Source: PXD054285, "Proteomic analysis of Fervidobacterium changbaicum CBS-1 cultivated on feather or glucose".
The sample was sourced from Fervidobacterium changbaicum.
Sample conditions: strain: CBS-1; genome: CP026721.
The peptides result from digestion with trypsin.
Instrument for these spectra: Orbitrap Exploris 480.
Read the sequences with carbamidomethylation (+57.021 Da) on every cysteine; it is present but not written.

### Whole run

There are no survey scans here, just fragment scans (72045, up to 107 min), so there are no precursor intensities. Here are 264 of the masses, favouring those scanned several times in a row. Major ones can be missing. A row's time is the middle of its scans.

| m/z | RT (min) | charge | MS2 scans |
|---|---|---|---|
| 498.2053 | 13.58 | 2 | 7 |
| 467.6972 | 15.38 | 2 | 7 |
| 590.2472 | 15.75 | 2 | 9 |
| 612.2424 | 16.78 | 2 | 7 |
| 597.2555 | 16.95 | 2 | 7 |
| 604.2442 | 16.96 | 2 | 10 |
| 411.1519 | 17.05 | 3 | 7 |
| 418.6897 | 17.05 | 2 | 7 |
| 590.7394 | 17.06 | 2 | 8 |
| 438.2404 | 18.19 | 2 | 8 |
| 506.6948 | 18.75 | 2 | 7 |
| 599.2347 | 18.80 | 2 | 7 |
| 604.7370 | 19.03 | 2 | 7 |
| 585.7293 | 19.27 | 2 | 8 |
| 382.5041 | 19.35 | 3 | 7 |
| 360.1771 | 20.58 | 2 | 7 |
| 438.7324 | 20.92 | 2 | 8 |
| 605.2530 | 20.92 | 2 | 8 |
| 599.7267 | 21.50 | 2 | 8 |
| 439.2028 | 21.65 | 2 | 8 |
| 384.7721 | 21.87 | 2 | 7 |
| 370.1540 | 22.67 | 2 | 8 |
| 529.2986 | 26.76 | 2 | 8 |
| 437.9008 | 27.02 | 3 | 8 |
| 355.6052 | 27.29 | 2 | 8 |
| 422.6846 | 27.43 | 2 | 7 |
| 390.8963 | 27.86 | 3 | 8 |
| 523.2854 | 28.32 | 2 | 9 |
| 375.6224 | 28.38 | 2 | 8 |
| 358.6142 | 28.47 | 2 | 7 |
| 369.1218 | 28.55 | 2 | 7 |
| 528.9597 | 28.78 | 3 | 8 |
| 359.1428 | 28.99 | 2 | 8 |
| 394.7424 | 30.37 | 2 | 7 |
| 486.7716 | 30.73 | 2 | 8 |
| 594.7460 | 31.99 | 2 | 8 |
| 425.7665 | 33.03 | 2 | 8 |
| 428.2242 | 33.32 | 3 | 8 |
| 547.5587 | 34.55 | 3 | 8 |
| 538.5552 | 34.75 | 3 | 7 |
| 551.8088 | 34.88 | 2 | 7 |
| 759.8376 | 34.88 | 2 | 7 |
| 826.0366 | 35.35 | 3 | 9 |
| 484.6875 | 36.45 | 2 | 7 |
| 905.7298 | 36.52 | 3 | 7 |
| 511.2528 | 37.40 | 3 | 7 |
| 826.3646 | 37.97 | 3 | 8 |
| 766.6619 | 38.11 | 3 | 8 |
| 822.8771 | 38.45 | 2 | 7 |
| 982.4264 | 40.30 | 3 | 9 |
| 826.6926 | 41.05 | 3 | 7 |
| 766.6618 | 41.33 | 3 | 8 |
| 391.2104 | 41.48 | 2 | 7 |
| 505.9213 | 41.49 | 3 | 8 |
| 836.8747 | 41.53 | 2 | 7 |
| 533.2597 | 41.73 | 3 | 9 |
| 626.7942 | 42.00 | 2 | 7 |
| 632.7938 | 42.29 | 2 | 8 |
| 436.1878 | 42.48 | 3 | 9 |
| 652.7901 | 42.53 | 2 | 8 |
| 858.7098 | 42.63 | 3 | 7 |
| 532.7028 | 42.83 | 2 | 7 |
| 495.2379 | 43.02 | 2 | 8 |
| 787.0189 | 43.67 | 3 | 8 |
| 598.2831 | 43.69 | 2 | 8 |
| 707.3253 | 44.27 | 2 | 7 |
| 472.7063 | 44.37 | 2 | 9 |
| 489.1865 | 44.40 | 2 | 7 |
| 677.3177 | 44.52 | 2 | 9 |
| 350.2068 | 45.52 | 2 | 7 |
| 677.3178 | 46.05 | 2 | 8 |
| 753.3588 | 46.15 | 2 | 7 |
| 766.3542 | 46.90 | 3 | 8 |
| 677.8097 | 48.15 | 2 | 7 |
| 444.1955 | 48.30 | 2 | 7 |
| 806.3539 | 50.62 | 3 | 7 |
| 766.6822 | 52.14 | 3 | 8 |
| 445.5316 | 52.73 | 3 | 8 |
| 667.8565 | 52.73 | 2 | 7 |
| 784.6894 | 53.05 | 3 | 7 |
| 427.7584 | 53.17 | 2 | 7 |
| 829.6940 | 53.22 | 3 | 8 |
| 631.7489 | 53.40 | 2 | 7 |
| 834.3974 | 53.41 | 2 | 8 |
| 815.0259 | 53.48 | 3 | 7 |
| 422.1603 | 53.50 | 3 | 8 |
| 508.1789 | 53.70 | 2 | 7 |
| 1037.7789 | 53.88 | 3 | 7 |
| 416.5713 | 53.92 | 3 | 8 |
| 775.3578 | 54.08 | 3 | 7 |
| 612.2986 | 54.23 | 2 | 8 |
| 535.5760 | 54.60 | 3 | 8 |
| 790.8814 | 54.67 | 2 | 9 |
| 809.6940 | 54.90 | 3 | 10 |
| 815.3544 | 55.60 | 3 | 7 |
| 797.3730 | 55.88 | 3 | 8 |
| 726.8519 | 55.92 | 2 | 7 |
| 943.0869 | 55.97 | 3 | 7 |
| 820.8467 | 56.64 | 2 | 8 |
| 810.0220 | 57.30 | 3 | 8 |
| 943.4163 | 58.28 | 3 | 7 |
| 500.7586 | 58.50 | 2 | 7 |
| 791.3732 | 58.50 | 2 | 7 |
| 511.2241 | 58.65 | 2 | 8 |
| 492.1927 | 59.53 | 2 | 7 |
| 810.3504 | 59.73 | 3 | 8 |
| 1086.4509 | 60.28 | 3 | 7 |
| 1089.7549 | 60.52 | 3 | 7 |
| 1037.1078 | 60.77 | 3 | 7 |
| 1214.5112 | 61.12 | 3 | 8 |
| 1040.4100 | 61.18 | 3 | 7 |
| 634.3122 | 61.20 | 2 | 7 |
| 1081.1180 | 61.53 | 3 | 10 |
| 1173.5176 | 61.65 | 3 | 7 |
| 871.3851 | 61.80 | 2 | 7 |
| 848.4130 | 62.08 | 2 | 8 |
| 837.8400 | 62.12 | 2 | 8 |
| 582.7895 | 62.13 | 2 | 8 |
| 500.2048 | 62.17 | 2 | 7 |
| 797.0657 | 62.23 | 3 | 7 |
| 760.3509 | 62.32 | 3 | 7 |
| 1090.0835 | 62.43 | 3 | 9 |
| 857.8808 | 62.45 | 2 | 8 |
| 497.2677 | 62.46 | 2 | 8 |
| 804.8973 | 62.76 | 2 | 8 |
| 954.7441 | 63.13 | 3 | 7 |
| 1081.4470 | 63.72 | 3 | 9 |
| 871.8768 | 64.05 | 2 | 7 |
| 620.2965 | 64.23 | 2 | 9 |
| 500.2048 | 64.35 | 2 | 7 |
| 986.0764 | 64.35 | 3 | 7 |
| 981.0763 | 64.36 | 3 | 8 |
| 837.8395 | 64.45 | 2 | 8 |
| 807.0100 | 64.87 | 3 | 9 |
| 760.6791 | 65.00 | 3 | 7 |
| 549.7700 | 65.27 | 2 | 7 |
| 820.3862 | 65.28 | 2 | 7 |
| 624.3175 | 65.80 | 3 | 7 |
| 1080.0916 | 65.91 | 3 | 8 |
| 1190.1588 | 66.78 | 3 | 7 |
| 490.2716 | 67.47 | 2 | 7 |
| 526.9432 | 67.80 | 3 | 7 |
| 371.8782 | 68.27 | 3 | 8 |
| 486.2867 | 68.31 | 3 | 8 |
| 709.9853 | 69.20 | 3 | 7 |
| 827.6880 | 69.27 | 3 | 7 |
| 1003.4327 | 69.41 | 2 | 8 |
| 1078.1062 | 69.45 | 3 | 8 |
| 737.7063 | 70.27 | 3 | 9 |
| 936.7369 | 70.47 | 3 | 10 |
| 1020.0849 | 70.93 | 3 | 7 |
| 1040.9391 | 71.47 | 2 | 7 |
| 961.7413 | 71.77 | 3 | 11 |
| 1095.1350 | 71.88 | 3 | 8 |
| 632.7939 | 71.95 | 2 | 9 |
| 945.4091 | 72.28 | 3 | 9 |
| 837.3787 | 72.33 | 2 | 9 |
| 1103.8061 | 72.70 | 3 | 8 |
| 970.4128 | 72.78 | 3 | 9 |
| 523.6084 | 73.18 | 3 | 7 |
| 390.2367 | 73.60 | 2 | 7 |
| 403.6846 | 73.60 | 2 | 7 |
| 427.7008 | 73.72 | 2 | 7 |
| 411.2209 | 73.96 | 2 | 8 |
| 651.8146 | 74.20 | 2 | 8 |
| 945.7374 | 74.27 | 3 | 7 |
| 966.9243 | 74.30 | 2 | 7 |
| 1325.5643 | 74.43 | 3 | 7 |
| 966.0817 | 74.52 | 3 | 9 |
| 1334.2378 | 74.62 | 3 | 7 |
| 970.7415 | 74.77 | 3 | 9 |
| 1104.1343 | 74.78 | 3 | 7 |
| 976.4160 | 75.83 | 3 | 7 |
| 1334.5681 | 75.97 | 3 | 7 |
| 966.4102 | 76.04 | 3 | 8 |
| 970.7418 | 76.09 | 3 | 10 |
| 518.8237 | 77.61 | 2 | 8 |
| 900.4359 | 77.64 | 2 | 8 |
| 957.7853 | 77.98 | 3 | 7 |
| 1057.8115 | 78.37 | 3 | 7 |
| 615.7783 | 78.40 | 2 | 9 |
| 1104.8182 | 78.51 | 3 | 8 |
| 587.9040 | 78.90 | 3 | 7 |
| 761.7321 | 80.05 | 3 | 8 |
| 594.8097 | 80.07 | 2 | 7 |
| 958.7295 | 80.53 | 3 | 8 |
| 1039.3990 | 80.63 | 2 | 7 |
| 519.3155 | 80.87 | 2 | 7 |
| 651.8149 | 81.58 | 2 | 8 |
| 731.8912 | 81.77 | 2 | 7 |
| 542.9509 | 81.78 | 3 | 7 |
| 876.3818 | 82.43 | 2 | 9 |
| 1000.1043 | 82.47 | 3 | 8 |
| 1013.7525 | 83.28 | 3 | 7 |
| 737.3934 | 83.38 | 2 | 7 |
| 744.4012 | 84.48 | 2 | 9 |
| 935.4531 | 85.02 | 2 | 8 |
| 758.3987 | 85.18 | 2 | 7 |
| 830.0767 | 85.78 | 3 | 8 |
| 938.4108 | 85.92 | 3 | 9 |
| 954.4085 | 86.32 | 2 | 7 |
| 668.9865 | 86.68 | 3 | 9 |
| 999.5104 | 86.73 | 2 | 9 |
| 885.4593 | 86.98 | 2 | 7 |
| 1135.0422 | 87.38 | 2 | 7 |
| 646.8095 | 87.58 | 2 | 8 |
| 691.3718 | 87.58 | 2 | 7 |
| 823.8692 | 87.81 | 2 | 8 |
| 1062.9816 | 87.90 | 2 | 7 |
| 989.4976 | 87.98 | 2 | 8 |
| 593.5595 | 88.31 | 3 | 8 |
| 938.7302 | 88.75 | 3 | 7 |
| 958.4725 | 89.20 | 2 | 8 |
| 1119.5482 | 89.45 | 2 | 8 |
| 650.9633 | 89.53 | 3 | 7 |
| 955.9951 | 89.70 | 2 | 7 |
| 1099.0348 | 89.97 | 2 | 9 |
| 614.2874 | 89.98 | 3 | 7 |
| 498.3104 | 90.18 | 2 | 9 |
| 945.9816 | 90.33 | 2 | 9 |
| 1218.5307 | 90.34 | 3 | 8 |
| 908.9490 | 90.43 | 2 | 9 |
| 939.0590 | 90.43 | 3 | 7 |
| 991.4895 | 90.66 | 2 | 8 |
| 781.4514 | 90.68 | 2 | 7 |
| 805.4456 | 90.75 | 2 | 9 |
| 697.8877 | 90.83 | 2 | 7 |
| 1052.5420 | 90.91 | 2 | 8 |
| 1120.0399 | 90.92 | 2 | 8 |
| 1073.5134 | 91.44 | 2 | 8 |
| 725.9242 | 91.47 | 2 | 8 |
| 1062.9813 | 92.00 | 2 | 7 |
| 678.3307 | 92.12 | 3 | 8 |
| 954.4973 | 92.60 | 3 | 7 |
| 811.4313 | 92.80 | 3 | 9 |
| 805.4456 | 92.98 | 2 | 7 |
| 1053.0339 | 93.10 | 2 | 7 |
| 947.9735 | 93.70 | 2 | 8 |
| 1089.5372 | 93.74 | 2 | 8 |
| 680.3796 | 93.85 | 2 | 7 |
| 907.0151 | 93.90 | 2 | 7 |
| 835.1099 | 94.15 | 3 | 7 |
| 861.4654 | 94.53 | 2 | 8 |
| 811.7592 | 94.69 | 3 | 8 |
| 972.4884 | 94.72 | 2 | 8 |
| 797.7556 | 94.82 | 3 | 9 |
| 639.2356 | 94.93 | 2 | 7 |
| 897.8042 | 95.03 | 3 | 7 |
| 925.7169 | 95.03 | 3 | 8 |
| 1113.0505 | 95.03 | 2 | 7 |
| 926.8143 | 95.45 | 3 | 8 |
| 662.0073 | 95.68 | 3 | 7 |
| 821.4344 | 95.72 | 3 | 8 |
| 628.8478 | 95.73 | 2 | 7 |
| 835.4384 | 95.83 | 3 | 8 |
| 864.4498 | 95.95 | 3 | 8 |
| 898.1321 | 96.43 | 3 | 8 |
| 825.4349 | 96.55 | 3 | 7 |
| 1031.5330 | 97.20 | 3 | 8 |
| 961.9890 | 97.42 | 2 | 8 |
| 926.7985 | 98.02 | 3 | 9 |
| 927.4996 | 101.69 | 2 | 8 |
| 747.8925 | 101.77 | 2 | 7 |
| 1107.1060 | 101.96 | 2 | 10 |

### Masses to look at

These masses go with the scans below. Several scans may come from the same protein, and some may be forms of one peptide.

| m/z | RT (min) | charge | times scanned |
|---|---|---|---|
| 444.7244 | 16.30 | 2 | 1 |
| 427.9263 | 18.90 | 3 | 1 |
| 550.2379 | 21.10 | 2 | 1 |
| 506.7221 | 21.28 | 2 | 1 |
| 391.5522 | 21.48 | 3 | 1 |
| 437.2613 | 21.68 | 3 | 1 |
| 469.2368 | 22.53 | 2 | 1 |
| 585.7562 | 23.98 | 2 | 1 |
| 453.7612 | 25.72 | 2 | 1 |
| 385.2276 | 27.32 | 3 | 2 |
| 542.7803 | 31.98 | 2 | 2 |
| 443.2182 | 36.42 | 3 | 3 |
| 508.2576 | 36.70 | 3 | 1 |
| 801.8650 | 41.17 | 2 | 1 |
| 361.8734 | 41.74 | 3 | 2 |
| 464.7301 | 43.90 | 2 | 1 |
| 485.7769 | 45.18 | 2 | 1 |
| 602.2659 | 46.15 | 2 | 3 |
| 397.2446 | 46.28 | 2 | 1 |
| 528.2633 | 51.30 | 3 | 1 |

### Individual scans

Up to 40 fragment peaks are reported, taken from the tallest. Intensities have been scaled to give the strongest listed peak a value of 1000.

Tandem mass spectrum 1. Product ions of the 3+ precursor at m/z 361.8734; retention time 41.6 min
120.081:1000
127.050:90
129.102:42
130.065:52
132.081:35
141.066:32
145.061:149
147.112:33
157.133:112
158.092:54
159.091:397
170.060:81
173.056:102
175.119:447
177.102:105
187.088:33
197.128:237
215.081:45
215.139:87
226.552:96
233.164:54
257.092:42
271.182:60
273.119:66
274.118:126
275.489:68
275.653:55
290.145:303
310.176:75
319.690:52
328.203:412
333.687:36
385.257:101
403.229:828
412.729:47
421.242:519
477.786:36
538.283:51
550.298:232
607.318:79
Best match: ELWNRPLR
Assignment confidence: high
Protein: Glycine--tRNA ligase beta subunit (glyS, A0ABX5QR21)
Annotation: y1-17 at 158.09, W immonium at 159.09, y1 at 175.12, a2 at 215.14, y4^2 at 271.18, y5-17^2 at 319.69, y5^2 at 328.20, y3 at 385.26, y6-17^2 at 412.73, y6^2 at 421.24, y7^2 at 477.79

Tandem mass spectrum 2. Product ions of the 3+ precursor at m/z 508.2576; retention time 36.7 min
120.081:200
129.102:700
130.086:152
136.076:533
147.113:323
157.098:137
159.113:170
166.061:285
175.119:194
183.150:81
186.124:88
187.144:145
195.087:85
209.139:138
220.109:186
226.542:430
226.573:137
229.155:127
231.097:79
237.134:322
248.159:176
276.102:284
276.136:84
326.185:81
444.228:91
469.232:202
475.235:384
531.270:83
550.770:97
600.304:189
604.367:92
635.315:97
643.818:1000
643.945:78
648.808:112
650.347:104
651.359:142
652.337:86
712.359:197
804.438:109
Best match: VHSVYREFGICR
Assignment confidence: high
Protein: Small ribosomal subunit protein uS14 (rpsZ, A0ABX5QRK6)
Annotation: F immonium at 120.08, Y immonium at 136.08, y1 at 175.12, a2 at 209.14, b2 at 237.13, y7^2 at 469.23, y11^3 at 475.24, y8^2 at 550.77, y9^2 at 600.30, y10-17^2 at 635.32, y10^2 at 643.82, y11^2 at 712.36

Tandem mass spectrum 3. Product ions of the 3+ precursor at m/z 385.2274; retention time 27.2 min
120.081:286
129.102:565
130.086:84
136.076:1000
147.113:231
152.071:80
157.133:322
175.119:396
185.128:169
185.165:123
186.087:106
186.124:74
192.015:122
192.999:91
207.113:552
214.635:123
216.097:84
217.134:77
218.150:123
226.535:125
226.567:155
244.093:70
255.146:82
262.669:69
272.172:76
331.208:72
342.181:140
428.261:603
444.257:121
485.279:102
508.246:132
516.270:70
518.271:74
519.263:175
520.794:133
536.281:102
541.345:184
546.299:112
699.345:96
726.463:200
Best match: LANEGKLPGVR
Assignment confidence: high
Protein: Small ribosomal subunit protein uS14 (rpsZ, A0ABX5QRK6)
Annotation: a2 at 157.13, y1 at 175.12, b2 at 185.13, y4^2 at 214.64, y3 at 331.21, y4 at 428.26, y9^2 at 485.28, y10^2 at 520.79, y5 at 541.35, y7 at 726.46

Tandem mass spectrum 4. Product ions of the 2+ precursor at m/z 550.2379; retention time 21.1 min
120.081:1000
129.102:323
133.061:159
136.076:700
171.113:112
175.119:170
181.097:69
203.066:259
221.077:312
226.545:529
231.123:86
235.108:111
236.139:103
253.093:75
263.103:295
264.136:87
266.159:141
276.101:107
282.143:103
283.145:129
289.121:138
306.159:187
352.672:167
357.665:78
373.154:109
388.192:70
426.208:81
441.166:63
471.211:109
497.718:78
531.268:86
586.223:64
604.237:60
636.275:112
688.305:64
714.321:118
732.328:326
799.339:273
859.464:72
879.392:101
Best match: KHDSTYFDS
Assignment confidence: high
Protein: Glycine--tRNA ligase beta subunit (glyS, A0ABX5QR21)
Annotation: F immonium at 120.08, Y immonium at 136.08, y2-18 at 203.07, y2 at 221.08, int FD-28 at 235.11, int HD at 253.09, int FD at 263.10, b2 at 266.16, b6-18^2 at 357.67, b8^2 at 497.72, b6-18 at 714.32, b6 at 732.33, b7 at 879.39

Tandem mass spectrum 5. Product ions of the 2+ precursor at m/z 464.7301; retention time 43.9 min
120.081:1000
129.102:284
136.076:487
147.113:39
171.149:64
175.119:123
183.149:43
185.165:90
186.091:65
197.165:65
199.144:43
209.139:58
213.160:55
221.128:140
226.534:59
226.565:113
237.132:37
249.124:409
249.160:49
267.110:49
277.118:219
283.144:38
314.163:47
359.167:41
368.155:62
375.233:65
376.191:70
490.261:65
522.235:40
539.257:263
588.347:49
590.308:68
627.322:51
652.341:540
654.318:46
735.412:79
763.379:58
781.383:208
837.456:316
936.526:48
Best match: FELYNSR
Assignment confidence: high
Protein: Glycine--tRNA ligase beta subunit (glyS, A0ABX5QR21)
Annotation: F immonium at 120.08, Y immonium at 136.08, y1 at 175.12, a2 at 249.12, b2 at 277.12, y3-17 at 359.17, y3 at 376.19, y4-17 at 522.24, y4 at 539.26, y5 at 652.34, y6-18 at 763.38, y6 at 781.38

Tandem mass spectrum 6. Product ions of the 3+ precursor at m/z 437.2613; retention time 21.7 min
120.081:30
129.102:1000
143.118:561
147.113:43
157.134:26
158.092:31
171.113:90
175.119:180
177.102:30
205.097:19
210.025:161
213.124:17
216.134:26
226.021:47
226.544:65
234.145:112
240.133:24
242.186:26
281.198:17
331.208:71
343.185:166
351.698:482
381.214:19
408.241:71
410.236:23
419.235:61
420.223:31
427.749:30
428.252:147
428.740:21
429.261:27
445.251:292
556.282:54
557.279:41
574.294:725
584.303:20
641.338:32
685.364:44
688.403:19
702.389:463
Best match: RLANEGKLPGVR
Assignment confidence: fairly high
Protein: Small ribosomal subunit protein uS14 (rpsZ, A0ABX5QRK6)
Annotation: y1-17 at 158.09, y1 at 175.12, y3 at 331.21, y8^2 at 428.25, b6 at 641.34

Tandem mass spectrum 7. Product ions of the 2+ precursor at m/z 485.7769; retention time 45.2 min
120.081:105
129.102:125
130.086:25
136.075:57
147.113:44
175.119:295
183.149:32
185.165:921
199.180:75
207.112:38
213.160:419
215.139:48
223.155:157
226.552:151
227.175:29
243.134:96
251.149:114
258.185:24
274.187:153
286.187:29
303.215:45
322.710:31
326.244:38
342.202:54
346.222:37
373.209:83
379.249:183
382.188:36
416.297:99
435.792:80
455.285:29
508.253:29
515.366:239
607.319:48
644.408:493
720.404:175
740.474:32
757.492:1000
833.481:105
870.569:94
Best match: HLLVGFER
Assignment confidence: high
Protein: Glycine--tRNA ligase beta subunit (glyS, A0ABX5QR21)
Annotation: F immonium at 120.08, y1 at 175.12, a2 at 223.16, b2 at 251.15, b3-18 at 346.22, y4 at 508.25, y5 at 607.32, y6 at 720.40, y7 at 833.48

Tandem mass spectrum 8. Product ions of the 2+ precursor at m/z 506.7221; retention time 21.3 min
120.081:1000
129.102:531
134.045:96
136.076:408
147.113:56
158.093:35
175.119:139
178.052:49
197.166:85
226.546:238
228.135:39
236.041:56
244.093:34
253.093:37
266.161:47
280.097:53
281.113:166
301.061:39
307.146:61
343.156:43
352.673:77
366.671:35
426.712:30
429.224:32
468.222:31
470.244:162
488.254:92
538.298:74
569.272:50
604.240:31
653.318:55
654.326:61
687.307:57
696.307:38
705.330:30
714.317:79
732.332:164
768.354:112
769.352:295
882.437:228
Against scan 4, this peptide measures about 87.03 Da lighter. Shared peaks include scan 4's b2 and b6. Shifted by that mass: that scan's y2 to 134.05 (y1 here).
Best match: KHDSTYFD
Assignment confidence: high
Protein: Glycine--tRNA ligase beta subunit (glyS, A0ABX5QR21)
Annotation: F immonium at 120.08, y1 at 134.05, Y immonium at 136.08, int HD at 253.09, b2 at 266.16, y2 at 281.11, b6^2 at 366.67, b4 at 468.22, b5 at 569.27, b6-18 at 714.32, b6 at 732.33

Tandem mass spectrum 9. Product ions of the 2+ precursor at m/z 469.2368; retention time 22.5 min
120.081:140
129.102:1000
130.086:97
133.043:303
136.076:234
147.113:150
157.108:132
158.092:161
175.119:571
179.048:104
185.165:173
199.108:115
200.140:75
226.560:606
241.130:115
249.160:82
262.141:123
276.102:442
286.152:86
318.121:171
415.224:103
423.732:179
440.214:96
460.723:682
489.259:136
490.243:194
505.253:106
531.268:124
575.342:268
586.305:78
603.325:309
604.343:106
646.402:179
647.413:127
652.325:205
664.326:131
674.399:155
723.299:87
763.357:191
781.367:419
Best match: REFGICR
Assignment confidence: high
Protein: Small ribosomal subunit protein uS14 (rpsZ, A0ABX5QRK6)
Annotation: F immonium at 120.08, C(cam) immonium at 133.04, y1-18 at 157.11, y1-17 at 158.09, y1 at 175.12, b2 at 286.15, y2-17 at 318.12, precursor-17^2 at 460.72, b4 at 490.24, y4 at 505.25, b5-17 at 586.31, b5 at 603.33, y5 at 652.33, b6 at 763.36, y6 at 781.37

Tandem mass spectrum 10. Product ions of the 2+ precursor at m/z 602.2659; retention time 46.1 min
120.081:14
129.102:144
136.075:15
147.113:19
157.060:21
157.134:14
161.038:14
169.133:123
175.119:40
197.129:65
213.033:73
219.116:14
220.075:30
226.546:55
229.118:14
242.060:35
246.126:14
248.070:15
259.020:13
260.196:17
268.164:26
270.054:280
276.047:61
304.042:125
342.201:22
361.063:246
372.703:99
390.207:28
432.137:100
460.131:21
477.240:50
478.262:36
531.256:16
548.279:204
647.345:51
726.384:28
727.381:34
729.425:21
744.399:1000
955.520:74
Best match: unassigned

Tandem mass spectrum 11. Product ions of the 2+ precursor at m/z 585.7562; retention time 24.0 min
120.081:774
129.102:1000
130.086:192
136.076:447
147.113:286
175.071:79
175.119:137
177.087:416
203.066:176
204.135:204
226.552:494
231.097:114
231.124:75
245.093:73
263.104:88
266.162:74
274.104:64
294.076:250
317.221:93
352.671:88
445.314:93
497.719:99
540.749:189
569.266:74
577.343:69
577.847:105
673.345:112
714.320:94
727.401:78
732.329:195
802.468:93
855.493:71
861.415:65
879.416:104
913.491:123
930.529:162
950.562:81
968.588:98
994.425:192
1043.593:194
Compared with scan 4, the neutral mass is about 71.04 Da heavier. Shared peaks include that scan's b2, b6 and b8^2.
Best match: KHDSTYFDSA
Assignment confidence: high
Protein: Glycine--tRNA ligase beta subunit (glyS, A0ABX5QR21)
Annotation: F immonium at 120.08, Y immonium at 136.08, y2 at 177.09, b2 at 266.16, y3-18 at 274.10, b8^2 at 497.72, b5 at 569.27, b6-18 at 714.32, b6 at 732.33, b8 at 994.43

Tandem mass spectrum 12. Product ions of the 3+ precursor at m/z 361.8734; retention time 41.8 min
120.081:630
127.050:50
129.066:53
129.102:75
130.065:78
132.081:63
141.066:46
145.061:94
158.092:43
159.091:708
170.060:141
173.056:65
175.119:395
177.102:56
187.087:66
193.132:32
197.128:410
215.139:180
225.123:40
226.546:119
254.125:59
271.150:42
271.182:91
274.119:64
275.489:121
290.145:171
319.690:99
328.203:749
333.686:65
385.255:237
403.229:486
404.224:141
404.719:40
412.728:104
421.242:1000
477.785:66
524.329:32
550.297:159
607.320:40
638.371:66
The same precursor as scan 1 and at about the same time. Recurring here: scan 1's y1, y3, y4^2, y5^2, y6^2 and y7^2.
Best match: ELWNRPLR
Assignment confidence: high
Protein: Glycine--tRNA ligase beta subunit (glyS, A0ABX5QR21)
Annotation: y1-17 at 158.09, W immonium at 159.09, y1 at 175.12, y3^2 at 193.13, a2 at 215.14, b2-18 at 225.12, int NR at 271.15, y4^2 at 271.18, y5-17^2 at 319.69, y5^2 at 328.20, y3 at 385.26, y6-17^2 at 412.73, y6^2 at 421.24, y7^2 at 477.79, y4-17 at 524.33, y5-17 at 638.37

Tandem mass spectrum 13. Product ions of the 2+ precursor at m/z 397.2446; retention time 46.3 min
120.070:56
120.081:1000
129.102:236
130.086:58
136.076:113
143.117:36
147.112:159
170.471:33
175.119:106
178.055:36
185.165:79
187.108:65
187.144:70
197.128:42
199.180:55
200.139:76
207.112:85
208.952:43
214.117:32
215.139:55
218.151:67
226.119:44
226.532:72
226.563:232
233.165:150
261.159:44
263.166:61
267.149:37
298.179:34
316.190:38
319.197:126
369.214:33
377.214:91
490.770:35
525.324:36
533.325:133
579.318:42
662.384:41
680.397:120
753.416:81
Best match: IFTITAK
Assignment confidence: high
Protein: Chromate transporter (CBS1_00620, A0ABX5QPS8)
Annotation: F immonium at 120.08, y1-18 at 129.10, y1-17 at 130.09, y1 at 147.11, int TI-28 at 187.14, int TI-18 at 197.13, y2-18 at 200.14, int TI at 215.14, y2 at 218.15, a2 at 233.17, b2 at 261.16, y3 at 319.20, y5 at 533.33, y6-18 at 662.38, y6 at 680.40

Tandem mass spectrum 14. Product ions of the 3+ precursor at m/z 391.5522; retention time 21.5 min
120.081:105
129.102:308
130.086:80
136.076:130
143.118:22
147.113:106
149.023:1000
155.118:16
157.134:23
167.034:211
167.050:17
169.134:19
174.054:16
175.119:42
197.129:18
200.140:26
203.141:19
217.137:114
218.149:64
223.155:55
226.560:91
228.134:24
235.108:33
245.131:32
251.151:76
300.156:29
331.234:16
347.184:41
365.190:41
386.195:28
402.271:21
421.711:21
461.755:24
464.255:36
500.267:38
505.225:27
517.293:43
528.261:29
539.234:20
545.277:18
Best match: HLNYKDALAK
Assignment confidence: high
Protein: Glycine--tRNA ligase beta subunit (glyS, A0ABX5QR21)
Annotation: y1-18 at 129.10, y1-17 at 130.09, Y immonium at 136.08, y1 at 147.11, y2-18 at 200.14, y2 at 218.15, a2 at 223.16, b2 at 251.15, int DAL at 300.16, y3 at 331.23, b3-18 at 347.18, b3 at 365.19, b6^2 at 386.20, y4 at 402.27, b7^2 at 421.71, y8^2 at 461.76, y5-17 at 500.27, y5 at 517.29, b4 at 528.26

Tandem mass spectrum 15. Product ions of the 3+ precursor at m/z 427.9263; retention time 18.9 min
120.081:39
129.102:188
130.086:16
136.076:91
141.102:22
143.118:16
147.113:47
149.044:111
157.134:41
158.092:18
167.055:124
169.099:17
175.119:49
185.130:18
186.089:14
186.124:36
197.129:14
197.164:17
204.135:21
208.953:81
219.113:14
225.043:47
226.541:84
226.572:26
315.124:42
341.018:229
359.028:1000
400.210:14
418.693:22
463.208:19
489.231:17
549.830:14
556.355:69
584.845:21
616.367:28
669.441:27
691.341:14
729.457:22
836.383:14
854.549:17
Relative to scan 3, the neutral mass is about 128.10 Da heavier. Recurring here: scan 3's b2. Moved by the same mass, divided by the ion's charge: scan 3's y4 to 556.36 (y5 here), y5 to 669.44 (y6 here), y7 to 854.55 (y8 here), y10^2 to 584.85 (y11^2 here).
Best match: LANEGKLPGVRK
Assignment confidence: fairly high
Protein: Small ribosomal subunit protein uS14 (rpsZ, A0ABX5QRK6)
Annotation: y1-18 at 129.10, y1-17 at 130.09, y1 at 147.11, a2 at 157.13, b2 at 185.13, y5 at 556.36, y11^2 at 584.85, y6 at 669.44, y8 at 854.55

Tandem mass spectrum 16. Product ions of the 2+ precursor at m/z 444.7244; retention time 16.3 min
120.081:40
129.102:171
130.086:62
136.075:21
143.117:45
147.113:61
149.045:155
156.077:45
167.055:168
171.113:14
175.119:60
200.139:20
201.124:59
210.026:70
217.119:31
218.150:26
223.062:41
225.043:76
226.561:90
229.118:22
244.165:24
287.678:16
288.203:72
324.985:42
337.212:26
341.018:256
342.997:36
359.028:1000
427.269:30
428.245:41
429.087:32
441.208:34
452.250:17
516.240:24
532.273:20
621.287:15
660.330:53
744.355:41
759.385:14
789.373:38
Best match: VEQEDIR
Assignment confidence: medium
Protein: Glycine--tRNA ligase beta subunit (glyS, A0ABX5QR21), if the peptide is right
Annotation: y1 at 175.12, a2 at 201.12, b2 at 229.12, y2 at 288.20, y4 at 532.27, y5 at 660.33, y6 at 789.37

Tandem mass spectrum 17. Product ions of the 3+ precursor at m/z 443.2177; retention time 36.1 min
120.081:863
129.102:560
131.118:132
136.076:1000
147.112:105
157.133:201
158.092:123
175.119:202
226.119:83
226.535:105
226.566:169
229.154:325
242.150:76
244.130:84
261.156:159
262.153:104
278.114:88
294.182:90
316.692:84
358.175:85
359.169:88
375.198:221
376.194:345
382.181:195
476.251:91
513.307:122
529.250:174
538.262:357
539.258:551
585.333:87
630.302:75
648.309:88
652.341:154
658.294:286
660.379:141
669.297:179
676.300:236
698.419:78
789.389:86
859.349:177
Compared with scan 5, the neutral mass is about 399.19 Da heavier. Shared peaks include scan 5's y1, y3, y4 and y5. Shifted by that mass: that scan's b2 to 676.30 (b5 here).
Best match: ENRFELYNSR
Assignment confidence: high
Protein: Glycine--tRNA ligase beta subunit (glyS, A0ABX5QR21)
Annotation: F immonium at 120.08, Y immonium at 136.08, y1-17 at 158.09, y1 at 175.12, y2 at 262.15, int YN at 278.11, y3-17 at 359.17, y3 at 376.19, b3-18 at 382.18, b4-18 at 529.25, y4 at 539.26, a5 at 648.31, y5 at 652.34, b5-18 at 658.29, b5 at 676.30, b6 at 789.39

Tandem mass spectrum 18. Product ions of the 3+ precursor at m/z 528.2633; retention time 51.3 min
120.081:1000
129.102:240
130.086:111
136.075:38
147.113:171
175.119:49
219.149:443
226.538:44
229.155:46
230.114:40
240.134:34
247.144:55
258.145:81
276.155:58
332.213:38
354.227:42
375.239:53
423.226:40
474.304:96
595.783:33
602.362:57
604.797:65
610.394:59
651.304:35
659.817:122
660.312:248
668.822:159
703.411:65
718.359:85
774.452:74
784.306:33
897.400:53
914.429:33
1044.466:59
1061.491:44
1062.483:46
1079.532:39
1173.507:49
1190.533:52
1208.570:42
Best match: FVQEEERELFEK
Assignment confidence: high
Protein: Glycine--tRNA ligase beta subunit (glyS, A0ABX5QR21)
Annotation: F immonium at 120.08, y1-18 at 129.10, y1-17 at 130.09, y1 at 147.11, a2 at 219.15, b2 at 247.14, y2-18 at 258.15, y2 at 276.16, y3 at 423.23, y9-18^2 at 595.78, y9^2 at 604.80, y10-18^2 at 659.82, y10-17^2 at 660.31, y10^2 at 668.82, y11^2 at 718.36, y8 at 1079.53, y9 at 1208.57
Likely interfering peptide: LGLKPTPVATQVISR (3+, m/z 527.32): y1 at 175.12, y4 at 474.30, y5 at 602.36, b6 at 610.39, y6 at 703.41, y7 at 774.45

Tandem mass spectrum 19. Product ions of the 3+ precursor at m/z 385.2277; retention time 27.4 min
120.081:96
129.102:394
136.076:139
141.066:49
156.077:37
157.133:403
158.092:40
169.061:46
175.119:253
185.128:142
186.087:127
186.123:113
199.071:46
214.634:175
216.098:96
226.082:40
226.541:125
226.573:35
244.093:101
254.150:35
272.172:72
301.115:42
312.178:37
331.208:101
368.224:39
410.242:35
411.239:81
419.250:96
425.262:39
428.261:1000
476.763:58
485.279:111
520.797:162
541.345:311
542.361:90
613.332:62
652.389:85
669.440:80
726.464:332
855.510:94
The same precursor as scan 3 and at about the same time. Shared peaks include scan 3's y1, y3, y4, y4^2, y5, y7, y9^2 and y10^2.
Best match: LANEGKLPGVR
Assignment confidence: high
Protein: Small ribosomal subunit protein uS14 (rpsZ, A0ABX5QRK6)
Annotation: a2 at 157.13, y1-17 at 158.09, y1 at 175.12, b2 at 185.13, int AN at 186.09, int GK at 186.12, y4^2 at 214.63, int NE-28 at 216.10, int NE-18 at 226.08, int NE at 244.09, int PGV at 254.15, int NEG at 301.12, y3 at 331.21, y4-17 at 411.24, y8-18^2 at 419.25, y4 at 428.26, y9-17^2 at 476.76, y9^2 at 485.28, y10^2 at 520.80, y5 at 541.35, b6 at 613.33, y6 at 669.44, y7 at 726.46, y8 at 855.51

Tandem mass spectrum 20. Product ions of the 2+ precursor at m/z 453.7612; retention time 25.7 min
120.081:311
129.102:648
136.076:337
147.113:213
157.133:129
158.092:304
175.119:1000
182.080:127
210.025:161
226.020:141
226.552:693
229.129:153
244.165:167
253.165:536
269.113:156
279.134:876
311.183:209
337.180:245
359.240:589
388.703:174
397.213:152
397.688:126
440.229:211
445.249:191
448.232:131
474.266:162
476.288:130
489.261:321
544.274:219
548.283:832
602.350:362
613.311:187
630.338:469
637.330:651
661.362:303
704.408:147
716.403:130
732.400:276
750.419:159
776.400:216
Best match: LRYDIAR
Assignment confidence: medium
Other possibilities: IRYDIAR - very low
The I/L forms fit the peaks equally well.
Protein: Glycine--tRNA ligase beta subunit (glyS, A0ABX5QR21)
Annotation, assuming the first: Y immonium at 136.08, y1-17 at 158.09, y1 at 175.12, y2-17 at 229.13, b2-17 at 253.17, y3 at 359.24, y6-17^2 at 388.70, precursor-17^2 at 445.25, y4 at 474.27, b4 at 548.28, y5 at 637.33, b5 at 661.36, a6 at 704.41, b6 at 732.40, y6-17 at 776.40

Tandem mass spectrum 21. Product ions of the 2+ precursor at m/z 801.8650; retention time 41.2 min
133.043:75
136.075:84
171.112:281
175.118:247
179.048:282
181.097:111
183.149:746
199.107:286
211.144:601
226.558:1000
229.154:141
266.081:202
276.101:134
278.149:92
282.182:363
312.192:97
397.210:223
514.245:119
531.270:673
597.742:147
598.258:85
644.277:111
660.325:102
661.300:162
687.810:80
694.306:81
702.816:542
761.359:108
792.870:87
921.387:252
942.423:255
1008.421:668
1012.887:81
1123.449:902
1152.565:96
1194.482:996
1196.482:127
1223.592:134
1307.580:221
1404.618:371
Best match: not identified

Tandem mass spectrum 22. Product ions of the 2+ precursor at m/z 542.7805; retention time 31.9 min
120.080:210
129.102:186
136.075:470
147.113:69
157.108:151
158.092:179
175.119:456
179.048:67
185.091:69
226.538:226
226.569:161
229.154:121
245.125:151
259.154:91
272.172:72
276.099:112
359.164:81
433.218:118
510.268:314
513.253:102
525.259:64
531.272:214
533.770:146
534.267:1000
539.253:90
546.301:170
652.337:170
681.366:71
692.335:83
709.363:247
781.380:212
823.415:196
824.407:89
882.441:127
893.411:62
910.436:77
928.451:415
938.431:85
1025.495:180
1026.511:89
Against scan 5, the neutral mass is about 156.10 Da heavier. Shared peaks include that scan's y1, y4, y5 and y6. Shifted by that mass: scan 5's b2 to 433.22 (b3 here).
Best match: RFELYNSR
Assignment confidence: high
Protein: Glycine--tRNA ligase beta subunit (glyS, A0ABX5QR21)
Annotation: F immonium at 120.08, Y immonium at 136.08, y1-18 at 157.11, y1-17 at 158.09, y1 at 175.12, y2-17 at 245.13, y3-17 at 359.16, b3 at 433.22, precursor-18^2 at 533.77, precursor-17^2 at 534.27, y4 at 539.25, b4 at 546.30, y5 at 652.34, a5 at 681.37, b5-17 at 692.34, b5 at 709.36, y6 at 781.38, a7 at 882.44, b7-17 at 893.41, b7 at 910.44, y7 at 928.45

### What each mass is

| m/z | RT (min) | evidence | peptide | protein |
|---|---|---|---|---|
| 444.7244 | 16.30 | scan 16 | VEQEDIR (uncertain) | glyS, if the peptide is right |
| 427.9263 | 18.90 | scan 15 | LANEGKLPGVRK | rpsZ |
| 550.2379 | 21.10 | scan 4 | KHDSTYFDS | glyS |
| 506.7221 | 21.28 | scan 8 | KHDSTYFD | glyS |
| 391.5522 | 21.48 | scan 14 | HLNYKDALAK | glyS |
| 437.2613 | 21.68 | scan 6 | RLANEGKLPGVR | rpsZ |
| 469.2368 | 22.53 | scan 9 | REFGICR | rpsZ |
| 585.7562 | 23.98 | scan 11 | KHDSTYFDSA | glyS |
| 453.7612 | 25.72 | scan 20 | LRYDIAR (I or L uncertain) | glyS |
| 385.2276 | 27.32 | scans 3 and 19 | LANEGKLPGVR | rpsZ |
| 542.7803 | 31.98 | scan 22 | RFELYNSR | glyS |
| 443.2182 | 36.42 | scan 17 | ENRFELYNSR | glyS |
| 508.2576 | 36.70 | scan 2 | VHSVYREFGICR | rpsZ |
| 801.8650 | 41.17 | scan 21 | not assigned | - |
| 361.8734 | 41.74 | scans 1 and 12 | ELWNRPLR | glyS |
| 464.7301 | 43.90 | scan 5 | FELYNSR | glyS |
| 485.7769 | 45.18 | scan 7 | HLLVGFER | glyS |
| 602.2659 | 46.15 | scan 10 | not assigned | - |
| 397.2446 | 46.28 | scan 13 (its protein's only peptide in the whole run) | IFTITAK | Chromate transporter (A0ABX5QPS8) (rests on one peptide) |
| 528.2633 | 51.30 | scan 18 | FVQEEERELFEK | glyS |

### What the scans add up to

- Scans 1, 4, 5, 7, 8, 11, 12, 14, 17, 18, 20 and 22: 11 peptides of Glycine--tRNA ligase beta subunit (glyS, A0ABX5QR21). These scans cover residues 511-527, 531-538, 557-564, 571-580, 582-593 and 607-616 of its 673 residues. Scan 16 may belong here too.
- Scans 2, 3, 6, 9, 15 and 19: 5 peptides of Small ribosomal subunit protein uS14 (rpsZ, A0ABX5QRK6). These scans cover residues 30-41 and 46-58 of its 61 residues.